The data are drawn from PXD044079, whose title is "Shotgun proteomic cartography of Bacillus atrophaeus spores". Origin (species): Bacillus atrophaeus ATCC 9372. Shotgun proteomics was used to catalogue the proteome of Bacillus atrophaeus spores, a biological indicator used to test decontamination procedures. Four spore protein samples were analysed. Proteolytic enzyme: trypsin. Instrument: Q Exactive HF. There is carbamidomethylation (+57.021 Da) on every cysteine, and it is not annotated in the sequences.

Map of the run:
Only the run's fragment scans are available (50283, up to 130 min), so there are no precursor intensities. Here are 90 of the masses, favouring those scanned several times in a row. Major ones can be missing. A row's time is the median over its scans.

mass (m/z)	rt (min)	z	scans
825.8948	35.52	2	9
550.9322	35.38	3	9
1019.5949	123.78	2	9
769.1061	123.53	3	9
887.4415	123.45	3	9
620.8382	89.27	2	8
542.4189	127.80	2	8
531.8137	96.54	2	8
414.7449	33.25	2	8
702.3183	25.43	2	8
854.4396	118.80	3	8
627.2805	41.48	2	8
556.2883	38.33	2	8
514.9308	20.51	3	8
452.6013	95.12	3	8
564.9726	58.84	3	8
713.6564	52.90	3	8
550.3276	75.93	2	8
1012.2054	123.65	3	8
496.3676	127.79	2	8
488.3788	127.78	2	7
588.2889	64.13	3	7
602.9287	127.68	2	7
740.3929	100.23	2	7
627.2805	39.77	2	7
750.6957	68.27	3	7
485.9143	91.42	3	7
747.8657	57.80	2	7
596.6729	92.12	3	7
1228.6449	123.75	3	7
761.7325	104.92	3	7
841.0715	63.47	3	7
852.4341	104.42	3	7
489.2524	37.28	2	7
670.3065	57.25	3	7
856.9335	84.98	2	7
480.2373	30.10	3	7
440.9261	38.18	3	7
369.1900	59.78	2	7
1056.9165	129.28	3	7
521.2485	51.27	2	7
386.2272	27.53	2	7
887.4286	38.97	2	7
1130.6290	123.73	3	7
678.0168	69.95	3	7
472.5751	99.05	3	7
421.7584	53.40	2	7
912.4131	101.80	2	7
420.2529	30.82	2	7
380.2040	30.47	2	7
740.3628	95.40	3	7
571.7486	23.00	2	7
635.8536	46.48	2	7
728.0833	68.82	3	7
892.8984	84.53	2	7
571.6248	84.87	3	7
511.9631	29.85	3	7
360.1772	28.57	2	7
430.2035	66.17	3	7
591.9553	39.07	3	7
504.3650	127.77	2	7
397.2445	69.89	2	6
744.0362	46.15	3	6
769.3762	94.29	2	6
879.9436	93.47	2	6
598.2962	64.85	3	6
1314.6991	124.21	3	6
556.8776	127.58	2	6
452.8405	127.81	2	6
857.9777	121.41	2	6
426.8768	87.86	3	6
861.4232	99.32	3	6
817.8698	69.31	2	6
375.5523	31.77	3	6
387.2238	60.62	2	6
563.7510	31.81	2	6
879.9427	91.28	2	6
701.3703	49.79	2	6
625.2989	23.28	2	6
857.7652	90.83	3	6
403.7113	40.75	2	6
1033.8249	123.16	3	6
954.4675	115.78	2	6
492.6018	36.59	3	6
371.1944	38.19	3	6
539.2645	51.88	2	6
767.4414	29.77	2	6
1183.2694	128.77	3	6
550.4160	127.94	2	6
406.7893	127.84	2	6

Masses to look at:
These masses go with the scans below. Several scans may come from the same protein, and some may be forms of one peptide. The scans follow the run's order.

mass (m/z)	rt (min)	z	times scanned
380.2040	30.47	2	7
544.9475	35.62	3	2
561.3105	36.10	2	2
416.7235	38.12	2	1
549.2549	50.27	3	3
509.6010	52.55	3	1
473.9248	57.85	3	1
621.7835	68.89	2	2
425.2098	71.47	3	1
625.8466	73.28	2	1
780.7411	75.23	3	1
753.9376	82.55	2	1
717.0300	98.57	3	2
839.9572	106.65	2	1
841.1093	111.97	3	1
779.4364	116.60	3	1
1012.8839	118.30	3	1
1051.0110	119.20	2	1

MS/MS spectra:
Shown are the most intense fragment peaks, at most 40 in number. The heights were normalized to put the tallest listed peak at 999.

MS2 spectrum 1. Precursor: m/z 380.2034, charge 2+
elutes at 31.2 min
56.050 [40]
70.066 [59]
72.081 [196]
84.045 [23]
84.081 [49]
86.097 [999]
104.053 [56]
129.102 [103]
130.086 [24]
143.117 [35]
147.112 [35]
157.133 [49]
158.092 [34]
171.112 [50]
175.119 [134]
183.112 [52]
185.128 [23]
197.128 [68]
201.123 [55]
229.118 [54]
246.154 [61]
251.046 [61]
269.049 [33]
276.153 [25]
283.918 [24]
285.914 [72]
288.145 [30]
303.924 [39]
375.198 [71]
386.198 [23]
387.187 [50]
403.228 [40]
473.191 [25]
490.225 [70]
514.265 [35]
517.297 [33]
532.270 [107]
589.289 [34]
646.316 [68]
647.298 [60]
Ions assigned: [(86.097, "imm. L/I"), (72.081, "imm. V"), (175.119, "y1"), (375.198, "y3"), (490.225, "y4"), (646.316, "y6"), (246.154, "y2"), (171.112, "b2"), (143.117, "a2"), (158.092, "y1-NH3"), (589.289, "y5"), (473.191, "y4-NH3"), (84.045, "imm. E-H2O")]
Candidate: LGVDEAR (confidence 0.99)
Source protein: Uroporphyrinogen decarboxylase (hemE, A0ABM5LUQ1)

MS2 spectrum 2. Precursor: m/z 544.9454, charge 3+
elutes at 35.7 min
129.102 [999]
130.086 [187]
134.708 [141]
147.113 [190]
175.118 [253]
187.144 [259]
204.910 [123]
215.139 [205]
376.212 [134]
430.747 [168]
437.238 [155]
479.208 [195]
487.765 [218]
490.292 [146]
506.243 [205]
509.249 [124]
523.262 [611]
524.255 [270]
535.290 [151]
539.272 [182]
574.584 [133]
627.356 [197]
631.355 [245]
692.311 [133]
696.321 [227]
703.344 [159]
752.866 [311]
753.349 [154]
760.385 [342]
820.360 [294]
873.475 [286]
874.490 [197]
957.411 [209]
Ions assigned: [(752.866, "y12++"), (820.360, "y6"), (175.118, "y1"), (696.321, "y11++"), (957.411, "y7"), (479.208, "y7++"), (539.272, "p-NH3+++")]
Candidate: KLTSFVHEYSHER (confidence 0.90)
Source protein: Uroporphyrinogen decarboxylase (hemE, A0ABM5LUQ1)

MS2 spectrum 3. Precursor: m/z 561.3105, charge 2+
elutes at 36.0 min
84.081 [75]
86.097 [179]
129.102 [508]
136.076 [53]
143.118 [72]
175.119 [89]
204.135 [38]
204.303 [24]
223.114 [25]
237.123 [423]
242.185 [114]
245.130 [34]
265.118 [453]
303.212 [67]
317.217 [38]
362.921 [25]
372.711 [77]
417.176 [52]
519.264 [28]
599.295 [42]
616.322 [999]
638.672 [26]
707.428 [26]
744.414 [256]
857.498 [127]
Ions assigned: [(616.322, "y5"), (265.118, "b2"), (237.123, "a2"), (744.414, "y6"), (86.097, "imm. L/I"), (857.498, "y7"), (242.185, "internal-IK"), (175.119, "y1"), (372.711, "y6++"), (84.081, "imm. K-NH3"), (136.076, "imm. Y"), (599.295, "y5-NH3"), (519.264, "y4")]
Candidate: TYIKPVMNR (confidence 0.99)
Source protein: Uroporphyrinogen decarboxylase (hemE, A0ABM5LUQ1)

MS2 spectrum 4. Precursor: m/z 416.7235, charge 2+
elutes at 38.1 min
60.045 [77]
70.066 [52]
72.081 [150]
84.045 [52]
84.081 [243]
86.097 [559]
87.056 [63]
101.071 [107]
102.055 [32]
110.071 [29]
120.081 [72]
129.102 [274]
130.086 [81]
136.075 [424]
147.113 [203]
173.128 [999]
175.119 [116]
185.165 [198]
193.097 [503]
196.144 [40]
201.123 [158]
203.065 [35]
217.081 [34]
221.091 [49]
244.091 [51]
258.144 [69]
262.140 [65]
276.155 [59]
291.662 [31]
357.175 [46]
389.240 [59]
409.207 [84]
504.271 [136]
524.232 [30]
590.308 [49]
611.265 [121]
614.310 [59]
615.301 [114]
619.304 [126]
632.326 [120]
Ions assigned: [(173.128, "a2"), (86.097, "imm. L/I"), (129.102, "y1-H2O"), (84.081, "imm. K-NH3"), (147.113, "y1"), (201.123, "b2"), (504.271, "y4"), (632.326, "y5"), (615.301, "y5-NH3"), (101.071, "imm. Q"), (130.086, "y1-NH3"), (60.045, "a1"), (258.144, "y2-H2O"), (276.155, "y2"), (389.240, "y3"), (614.310, "y5-H2O"), (84.045, "imm. E-H2O"), (244.091, "internal-QD"), (357.175, "internal-LQD"), (102.055, "imm. E")]
Candidate: SLQDIEK (confidence 0.98)
Source protein: Uroporphyrinogen decarboxylase (hemE, A0ABM5LUQ1)

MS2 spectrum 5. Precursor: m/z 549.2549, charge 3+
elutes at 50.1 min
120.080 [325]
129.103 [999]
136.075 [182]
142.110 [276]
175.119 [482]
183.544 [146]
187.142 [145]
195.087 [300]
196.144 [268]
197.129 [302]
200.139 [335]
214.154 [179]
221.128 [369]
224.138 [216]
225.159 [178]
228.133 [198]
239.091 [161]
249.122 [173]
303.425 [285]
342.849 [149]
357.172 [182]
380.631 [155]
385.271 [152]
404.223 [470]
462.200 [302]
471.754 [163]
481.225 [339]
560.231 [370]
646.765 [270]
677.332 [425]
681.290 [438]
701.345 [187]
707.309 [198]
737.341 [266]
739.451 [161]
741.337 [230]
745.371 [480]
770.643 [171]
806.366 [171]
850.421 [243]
Ions assigned: -
Candidate: unassigned

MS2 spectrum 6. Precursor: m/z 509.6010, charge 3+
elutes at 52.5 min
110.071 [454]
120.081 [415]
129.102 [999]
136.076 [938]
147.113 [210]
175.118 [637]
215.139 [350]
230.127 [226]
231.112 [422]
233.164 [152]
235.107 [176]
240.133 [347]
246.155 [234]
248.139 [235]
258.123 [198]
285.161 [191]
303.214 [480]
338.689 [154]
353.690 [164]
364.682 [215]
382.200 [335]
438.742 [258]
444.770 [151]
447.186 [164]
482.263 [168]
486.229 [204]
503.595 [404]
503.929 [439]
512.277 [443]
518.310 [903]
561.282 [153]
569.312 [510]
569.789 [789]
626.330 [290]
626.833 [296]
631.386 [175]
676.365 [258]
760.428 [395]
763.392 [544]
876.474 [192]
Ions assigned: [(569.789, "y9++"), (175.118, "y1"), (763.392, "y6"), (569.312, "y4"), (303.214, "y2"), (110.071, "imm. H"), (512.277, "y8++"), (503.929, "p-NH3+++"), (120.081, "imm. F"), (503.595, "p-H2O+++"), (382.200, "y6++"), (626.833, "y10++ 13C"), (626.330, "y10++"), (438.742, "y7++"), (248.139, "a2"), (486.229, "b4-H2O"), (258.123, "b2-H2O"), (876.474, "y7"), (285.161, "y4++"), (353.690, "y5++"), (561.282, "y9-NH3++")]
Candidate: QFIDFIGHHEKR (confidence 0.99)
Source protein: DinB-like domain-containing protein (BATR1942_13330, A0ABM5M0Q0)

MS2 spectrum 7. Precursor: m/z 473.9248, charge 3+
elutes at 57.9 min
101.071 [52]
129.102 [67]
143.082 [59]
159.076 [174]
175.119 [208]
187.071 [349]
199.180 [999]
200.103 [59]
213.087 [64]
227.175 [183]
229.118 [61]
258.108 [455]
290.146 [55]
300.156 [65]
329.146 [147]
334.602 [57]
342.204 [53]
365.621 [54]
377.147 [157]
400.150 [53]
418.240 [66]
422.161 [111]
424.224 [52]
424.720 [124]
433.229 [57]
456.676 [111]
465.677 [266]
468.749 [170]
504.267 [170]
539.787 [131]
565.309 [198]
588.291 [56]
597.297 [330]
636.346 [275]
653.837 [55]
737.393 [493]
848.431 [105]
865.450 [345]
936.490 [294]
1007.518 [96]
Ions assigned: [(199.180, "a2"), (737.393, "y6"), (258.108, "internal-DAA"), (187.071, "internal-DA"), (865.450, "y7"), (597.297, "y11++"), (936.490, "y8"), (636.346, "y5"), (175.119, "y1"), (565.309, "y4"), (227.175, "b2"), (159.076, "internal-DA-CO"), (504.267, "y9++"), (468.749, "y8++"), (329.146, "internal-DAAA"), (539.787, "y10++"), (424.720, "y7-NH3++"), (848.431, "y7-NH3"), (1007.518, "y9"), (418.240, "y3"), (300.156, "internal-IDA"), (229.118, "internal-ID"), (143.082, "internal-AA"), (200.103, "internal-AQ"), (433.229, "y7++"), (588.291, "y11-H2O++"), (653.837, "y12++"), (290.146, "y2"), (342.204, "b3"), (424.224, "y7-H2O++"), (101.071, "imm. Q")]
Candidate: LIDAAAQTAFKDR (confidence 0.99)
Source protein: DinB-like domain-containing protein (BATR1942_13330, A0ABM5M0Q0)

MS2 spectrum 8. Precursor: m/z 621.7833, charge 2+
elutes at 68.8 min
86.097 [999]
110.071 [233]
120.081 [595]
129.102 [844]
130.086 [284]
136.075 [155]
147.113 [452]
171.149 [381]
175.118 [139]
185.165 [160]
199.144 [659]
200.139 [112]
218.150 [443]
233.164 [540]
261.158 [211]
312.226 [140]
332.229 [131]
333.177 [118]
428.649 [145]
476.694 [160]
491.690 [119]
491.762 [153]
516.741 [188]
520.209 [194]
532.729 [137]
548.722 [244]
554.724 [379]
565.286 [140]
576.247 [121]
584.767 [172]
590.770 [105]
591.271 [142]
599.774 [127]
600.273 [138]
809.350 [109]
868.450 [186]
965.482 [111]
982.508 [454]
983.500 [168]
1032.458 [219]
Ions assigned: -
Candidate: unknown

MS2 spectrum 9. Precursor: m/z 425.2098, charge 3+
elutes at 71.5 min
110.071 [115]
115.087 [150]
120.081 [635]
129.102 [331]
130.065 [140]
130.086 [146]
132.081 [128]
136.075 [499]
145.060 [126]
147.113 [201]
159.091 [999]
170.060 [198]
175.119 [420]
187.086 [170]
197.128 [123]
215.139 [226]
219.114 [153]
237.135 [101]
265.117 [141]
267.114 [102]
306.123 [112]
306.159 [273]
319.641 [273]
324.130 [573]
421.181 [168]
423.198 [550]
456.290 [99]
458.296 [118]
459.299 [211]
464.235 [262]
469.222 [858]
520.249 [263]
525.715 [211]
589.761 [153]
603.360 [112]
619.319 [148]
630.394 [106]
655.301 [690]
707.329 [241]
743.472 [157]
Ions assigned: [(159.091, "imm. W"), (469.222, "y3"), (655.301, "y4"), (324.130, "b3"), (423.198, "b4"), (136.075, "imm. Y"), (175.119, "y1"), (306.159, "y2"), (319.641, "y4-NH3++"), (520.249, "b5"), (619.319, "b6"), (197.128, "internal-VP"), (110.071, "imm. H"), (306.123, "b3-H2O"), (237.135, "internal-HV")]
Candidate: ADHVPVWYMR (confidence 0.99)
Source protein: Uroporphyrinogen decarboxylase (hemE, A0ABM5LUQ1)

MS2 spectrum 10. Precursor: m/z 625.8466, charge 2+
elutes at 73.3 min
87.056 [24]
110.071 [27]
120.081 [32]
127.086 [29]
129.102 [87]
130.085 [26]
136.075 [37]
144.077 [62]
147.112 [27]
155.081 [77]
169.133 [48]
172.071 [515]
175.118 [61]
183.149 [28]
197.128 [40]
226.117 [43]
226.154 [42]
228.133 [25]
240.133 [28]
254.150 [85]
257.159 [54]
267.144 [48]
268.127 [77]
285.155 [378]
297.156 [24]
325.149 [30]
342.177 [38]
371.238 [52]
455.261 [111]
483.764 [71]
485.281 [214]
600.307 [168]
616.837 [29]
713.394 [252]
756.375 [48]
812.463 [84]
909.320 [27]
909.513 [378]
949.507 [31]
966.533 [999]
Ions assigned: [(966.533, "y9"), (172.071, "b2"), (285.155, "b3"), (909.513, "y8"), (713.394, "y6"), (485.281, "y4"), (600.307, "y5"), (455.261, "y8++"), (254.150, "internal-GPV"), (812.463, "y7"), (155.081, "internal-GP"), (268.127, "b3-NH3"), (144.077, "a2"), (175.118, "y1"), (257.159, "a3"), (371.238, "y3"), (169.133, "internal-PV-CO"), (267.144, "b3-H2O"), (197.128, "internal-PV"), (342.177, "b4"), (949.507, "y9-NH3"), (325.149, "b4-NH3"), (616.837, "p-H2O++"), (127.086, "internal-GP-CO"), (228.133, "internal-GIG"), (87.056, "a1")]
Candidate: NGIGPVIDNPVR (confidence 0.99)
Source protein: Uroporphyrinogen decarboxylase (hemE, A0ABM5LUQ1)

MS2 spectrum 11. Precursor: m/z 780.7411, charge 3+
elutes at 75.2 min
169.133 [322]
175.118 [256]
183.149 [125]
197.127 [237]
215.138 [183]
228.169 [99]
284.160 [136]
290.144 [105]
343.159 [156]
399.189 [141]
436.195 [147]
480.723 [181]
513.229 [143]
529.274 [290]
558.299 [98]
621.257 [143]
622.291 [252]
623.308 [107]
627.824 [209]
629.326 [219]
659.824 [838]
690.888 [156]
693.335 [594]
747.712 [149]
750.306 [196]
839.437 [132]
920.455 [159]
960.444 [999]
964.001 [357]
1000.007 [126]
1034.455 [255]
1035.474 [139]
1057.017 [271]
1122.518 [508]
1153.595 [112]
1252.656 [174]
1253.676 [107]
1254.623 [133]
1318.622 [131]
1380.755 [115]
Ions assigned: [(960.444, "y8"), (964.001, "y16++"), (1057.017, "y18++"), (175.118, "y1"), (750.306, "y6"), (480.723, "y8++"), (1252.656, "b11"), (690.888, "b12++"), (747.712, "y19+++"), (621.257, "y5"), (1380.755, "b12"), (290.144, "y2"), (228.169, "b2")]
Candidate: VKDAPLKEIEEKPLEMAEDR (confidence 0.90)
Source protein: DinB-like domain-containing protein (BATR1942_13330, A0ABM5M0Q0)
Probable second peptide in the scan: ELPVSDNIASVNM[Oxidation]R (2+), giving y3 436.195, y5 622.291, y6 693.335, y8 920.455, y10 1122.518

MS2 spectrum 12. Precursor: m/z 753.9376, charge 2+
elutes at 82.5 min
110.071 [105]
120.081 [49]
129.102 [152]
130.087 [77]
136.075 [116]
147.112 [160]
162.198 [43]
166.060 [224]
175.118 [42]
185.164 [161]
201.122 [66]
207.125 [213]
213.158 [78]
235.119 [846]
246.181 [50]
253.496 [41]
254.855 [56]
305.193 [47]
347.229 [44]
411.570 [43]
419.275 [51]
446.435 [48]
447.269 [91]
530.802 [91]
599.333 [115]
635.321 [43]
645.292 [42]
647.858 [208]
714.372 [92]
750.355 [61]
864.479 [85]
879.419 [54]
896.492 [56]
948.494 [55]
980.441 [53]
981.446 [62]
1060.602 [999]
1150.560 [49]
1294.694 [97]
Ions assigned: [(1060.602, "y9"), (235.119, "internal-PH"), (207.125, "internal-PH-CO"), (647.858, "y11++"), (185.164, "a2"), (147.112, "y1"), (129.102, "y1-H2O"), (599.333, "y10++"), (110.071, "imm. H"), (447.269, "b4"), (530.802, "y9++"), (864.479, "y7"), (213.158, "b2"), (130.087, "y1-NH3"), (201.122, "internal-TV"), (419.275, "a4"), (246.181, "y2"), (120.081, "imm. F"), (347.229, "y3")]
Candidate: VLPHPVFQELTVK (confidence 0.99)
Source protein: DinB-like domain-containing protein (BATR1942_13330, A0ABM5M0Q0)

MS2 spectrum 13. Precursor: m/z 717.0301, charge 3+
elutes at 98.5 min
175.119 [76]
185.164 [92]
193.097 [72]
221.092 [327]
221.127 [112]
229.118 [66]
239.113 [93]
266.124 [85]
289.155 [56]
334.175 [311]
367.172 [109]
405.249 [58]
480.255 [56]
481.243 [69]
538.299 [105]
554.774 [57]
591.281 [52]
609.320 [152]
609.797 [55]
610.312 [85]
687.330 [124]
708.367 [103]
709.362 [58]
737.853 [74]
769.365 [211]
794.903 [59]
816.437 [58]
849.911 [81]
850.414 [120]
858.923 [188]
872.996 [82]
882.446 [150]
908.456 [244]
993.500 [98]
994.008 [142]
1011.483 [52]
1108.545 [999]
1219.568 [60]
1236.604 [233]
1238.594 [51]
Ions assigned: [(1108.545, "y9"), (221.092, "b2"), (334.175, "b3"), (908.456, "y15++"), (1236.604, "y10"), (769.365, "y6"), (858.923, "y14++"), (882.446, "y7"), (994.008, "y17++ 13C"), (687.330, "y11++"), (850.414, "y14-NH3++"), (367.172, "internal-THQ"), (538.299, "y4"), (993.500, "y17++"), (239.113, "internal-TH"), (266.124, "internal-HQ"), (849.911, "y14-H2O++"), (175.119, "y1"), (737.853, "y12++"), (193.097, "a2"), (229.118, "internal-VE"), (1219.568, "y10-NH3"), (554.774, "y9++"), (480.255, "internal-ITHQ"), (609.797, "y10-H2O++"), (1011.483, "y8")]
Candidate: YGLVEITHQPELCAYVTR (confidence 0.99)
Source protein: Uroporphyrinogen decarboxylase (hemE, A0ABM5LUQ1)

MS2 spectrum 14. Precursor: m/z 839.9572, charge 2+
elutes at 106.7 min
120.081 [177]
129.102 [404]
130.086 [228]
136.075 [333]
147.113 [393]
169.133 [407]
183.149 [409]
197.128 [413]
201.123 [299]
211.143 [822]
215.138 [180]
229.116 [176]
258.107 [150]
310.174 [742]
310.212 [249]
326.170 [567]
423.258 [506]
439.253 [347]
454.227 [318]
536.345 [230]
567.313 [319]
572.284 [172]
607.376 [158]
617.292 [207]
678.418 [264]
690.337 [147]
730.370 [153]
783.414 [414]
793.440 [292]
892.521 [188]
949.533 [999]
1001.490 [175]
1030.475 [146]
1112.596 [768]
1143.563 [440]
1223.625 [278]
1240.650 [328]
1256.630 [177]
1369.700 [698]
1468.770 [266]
Ions assigned: [(949.533, "y9"), (211.143, "b2"), (1112.596, "y10"), (310.174, "y2"), (1369.700, "y12"), (326.170, "internal-PVE"), (423.258, "y3"), (1143.563, "b11"), (783.414, "y14++"), (197.128, "internal-PV"), (183.149, "a2"), (169.133, "internal-PV-CO"), (129.102, "y1-H2O"), (147.113, "y1"), (439.253, "b4"), (136.075, "imm. Y"), (1240.650, "y11"), (567.313, "b5"), (454.227, "internal-PVEQ"), (201.123, "internal-VE-CO"), (793.440, "y7"), (1223.625, "y11-NH3"), (1468.770, "y13"), (678.418, "y6"), (310.212, "b3"), (536.345, "y4"), (130.086, "y1-NH3"), (617.292, "internal-PVEQY"), (892.521, "y8"), (1256.630, "b12"), (229.116, "internal-VE"), (1001.490, "b9"), (607.376, "y5"), (730.370, "b6"), (258.107, "internal-EQ")]
Candidate: LPVEQYGVDAAILYK (confidence 0.99)
Source protein: Uroporphyrinogen decarboxylase (hemE, A0ABM5LUQ1)

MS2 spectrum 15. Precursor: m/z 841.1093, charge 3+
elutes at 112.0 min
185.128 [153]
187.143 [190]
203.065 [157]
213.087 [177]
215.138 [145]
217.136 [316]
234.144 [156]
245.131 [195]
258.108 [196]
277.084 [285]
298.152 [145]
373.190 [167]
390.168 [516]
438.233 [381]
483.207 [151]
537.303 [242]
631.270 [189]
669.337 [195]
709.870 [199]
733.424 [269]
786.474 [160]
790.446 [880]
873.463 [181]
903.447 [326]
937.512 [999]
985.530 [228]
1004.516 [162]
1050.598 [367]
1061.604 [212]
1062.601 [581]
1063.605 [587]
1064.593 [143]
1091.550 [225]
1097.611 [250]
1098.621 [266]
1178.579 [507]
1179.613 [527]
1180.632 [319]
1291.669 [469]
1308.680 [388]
Ions assigned: [(1098.621, "y10 13C"), (1097.611, "y10"), (786.474, "y7"), (203.065, "b2")]
Candidate: SDSFIFNLGHGVFPDVSPDVLKK as its M+3 isotope (confidence 0.35)
Source protein: Uroporphyrinogen decarboxylase (hemE, A0ABM5LUQ1), if the peptide is right

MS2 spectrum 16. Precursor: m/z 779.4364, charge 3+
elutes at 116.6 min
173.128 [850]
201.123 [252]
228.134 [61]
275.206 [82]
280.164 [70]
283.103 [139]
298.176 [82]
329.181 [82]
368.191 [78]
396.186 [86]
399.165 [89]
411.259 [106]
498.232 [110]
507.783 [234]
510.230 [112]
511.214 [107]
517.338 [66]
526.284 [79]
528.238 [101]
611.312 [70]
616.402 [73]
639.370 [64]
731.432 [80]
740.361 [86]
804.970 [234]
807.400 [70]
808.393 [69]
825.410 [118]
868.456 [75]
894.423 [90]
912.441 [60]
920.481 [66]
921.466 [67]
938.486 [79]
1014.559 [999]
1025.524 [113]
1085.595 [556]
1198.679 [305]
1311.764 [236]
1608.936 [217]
Ions assigned: [(1014.559, "y8"), (173.128, "a2"), (1085.595, "y9"), (1198.679, "y10"), (201.123, "b2"), (1311.764, "y11"), (804.970, "y14++"), (507.783, "y8++"), (1608.936, "y14"), (825.410, "b8"), (1025.524, "b10"), (498.232, "internal-PWDV"), (411.259, "internal-PSIL"), (894.423, "b9-H2O"), (399.165, "internal-PWD"), (740.361, "internal-PWDVIE"), (275.206, "y2"), (329.181, "b3"), (298.176, "internal-PSI"), (731.432, "y6"), (368.191, "b4-H2O"), (616.402, "y5"), (807.400, "b8-H2O"), (280.164, "internal-PSI-H2O"), (517.338, "y4"), (228.134, "internal-VQ"), (912.441, "b9")]
Candidate: TVQGNLDPSILLAPWDVIEKK (confidence 0.99)
Source protein: Uroporphyrinogen decarboxylase (hemE, A0ABM5LUQ1)

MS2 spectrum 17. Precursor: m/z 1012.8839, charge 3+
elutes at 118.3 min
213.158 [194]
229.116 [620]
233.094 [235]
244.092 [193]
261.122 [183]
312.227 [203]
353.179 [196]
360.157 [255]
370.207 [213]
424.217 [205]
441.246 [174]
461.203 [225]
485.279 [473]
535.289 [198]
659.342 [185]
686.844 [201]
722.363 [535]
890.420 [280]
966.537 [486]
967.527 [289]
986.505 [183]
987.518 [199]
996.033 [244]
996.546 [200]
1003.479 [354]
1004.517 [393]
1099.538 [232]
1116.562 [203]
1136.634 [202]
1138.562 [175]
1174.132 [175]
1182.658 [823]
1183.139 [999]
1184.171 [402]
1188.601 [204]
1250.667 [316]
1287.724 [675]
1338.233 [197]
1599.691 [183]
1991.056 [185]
Ions assigned: [(1182.658, "y22++"), (1287.724, "y24++"), (229.116, "b2"), (966.537, "y9"), (485.279, "y4"), (1250.667, "y12"), (967.527, "y18++"), (360.157, "b3"), (996.033, "y19++"), (233.094, "internal-MT"), (461.203, "b4"), (1136.634, "y11"), (987.518, "y19-NH3++"), (1338.233, "y25++"), (213.158, "internal-VI"), (1991.056, "y19"), (261.122, "internal-PY"), (1174.132, "y22-NH3++")]
Candidate: DIMTPLPYIGVDVEIKNGIGPVIDNPVR as its M+2 isotope (confidence 0.90)
Source protein: Uroporphyrinogen decarboxylase (hemE, A0ABM5LUQ1)

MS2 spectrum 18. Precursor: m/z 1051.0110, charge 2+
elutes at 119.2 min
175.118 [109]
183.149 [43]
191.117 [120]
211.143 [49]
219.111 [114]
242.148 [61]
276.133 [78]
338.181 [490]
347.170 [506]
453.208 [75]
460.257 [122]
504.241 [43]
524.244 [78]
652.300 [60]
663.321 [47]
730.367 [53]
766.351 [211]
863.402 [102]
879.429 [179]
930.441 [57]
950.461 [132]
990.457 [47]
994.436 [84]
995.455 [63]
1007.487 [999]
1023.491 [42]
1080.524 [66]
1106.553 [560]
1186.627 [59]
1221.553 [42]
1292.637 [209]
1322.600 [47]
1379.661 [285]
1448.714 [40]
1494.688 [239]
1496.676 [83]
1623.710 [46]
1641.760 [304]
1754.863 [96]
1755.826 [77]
Ions assigned: [(1007.487, "y9"), (1106.553, "y10"), (347.170, "b3"), (338.181, "y2"), (1641.760, "y14"), (1379.661, "y12"), (1494.688, "y13"), (766.351, "y6"), (1292.637, "y11"), (879.429, "y7"), (950.461, "y8"), (460.257, "b4"), (191.117, "a2"), (219.111, "b2"), (175.118, "y1"), (276.133, "internal-FQ"), (524.244, "y4"), (453.208, "y3"), (995.455, "b8"), (242.148, "internal-QI"), (652.300, "y5"), (990.457, "y9-NH3"), (504.241, "y9++")]
Candidate: AFQIFDSWVGALNQADYR (confidence 0.99)
Source protein: Uroporphyrinogen decarboxylase (hemE, A0ABM5LUQ1)

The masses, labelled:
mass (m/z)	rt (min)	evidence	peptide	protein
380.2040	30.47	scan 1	LGVDEAR	hemE
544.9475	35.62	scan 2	KLTSFVHEYSHER	hemE
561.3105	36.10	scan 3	TYIKPVMNR	hemE
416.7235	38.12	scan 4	SLQDIEK	hemE
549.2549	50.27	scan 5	unknown	-
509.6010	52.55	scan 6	QFIDFIGHHEKR	DinB-like domain-containing protein (A0ABM5M0Q0)
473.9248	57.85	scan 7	LIDAAAQTAFKDR	DinB-like domain-containing protein (A0ABM5M0Q0)
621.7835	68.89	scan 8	unknown	-
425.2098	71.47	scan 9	ADHVPVWYMR	hemE
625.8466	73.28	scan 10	NGIGPVIDNPVR	hemE
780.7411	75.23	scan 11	VKDAPLKEIEEKPLEMAEDR	DinB-like domain-containing protein (A0ABM5M0Q0)
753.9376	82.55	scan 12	VLPHPVFQELTVK	DinB-like domain-containing protein (A0ABM5M0Q0)
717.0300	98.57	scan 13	YGLVEITHQPELCAYVTR	hemE
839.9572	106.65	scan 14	LPVEQYGVDAAILYK	hemE
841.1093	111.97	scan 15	SDSFIFNLGHGVFPDVSPDVLKK as its M+3 isotope (only a guess)	hemE, if the peptide is right
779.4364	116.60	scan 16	TVQGNLDPSILLAPWDVIEKK	hemE
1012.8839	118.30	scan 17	DIMTPLPYIGVDVEIKNGIGPVIDNPVR as its M+2 isotope	hemE
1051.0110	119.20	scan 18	AFQIFDSWVGALNQADYR	hemE

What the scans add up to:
- Scans 1, 2, 3, 4, 9, 10, 13, 14, 16, 17 and 18: 11 peptides of Uroporphyrinogen decarboxylase (hemE, A0ABM5LUQ1). These scans cover residues 18-27, 43-110, 201-227, 267-273, 280-300 and 333-345 of its 351 residues. Scan 15 may belong here too.
- Scans 6, 7, 11 and 12: 4 peptides of DinB-like domain-containing protein (BATR1942_13330, A0ABM5M0Q0). These scans cover residues 59-91 and 139-163 of its 175 residues.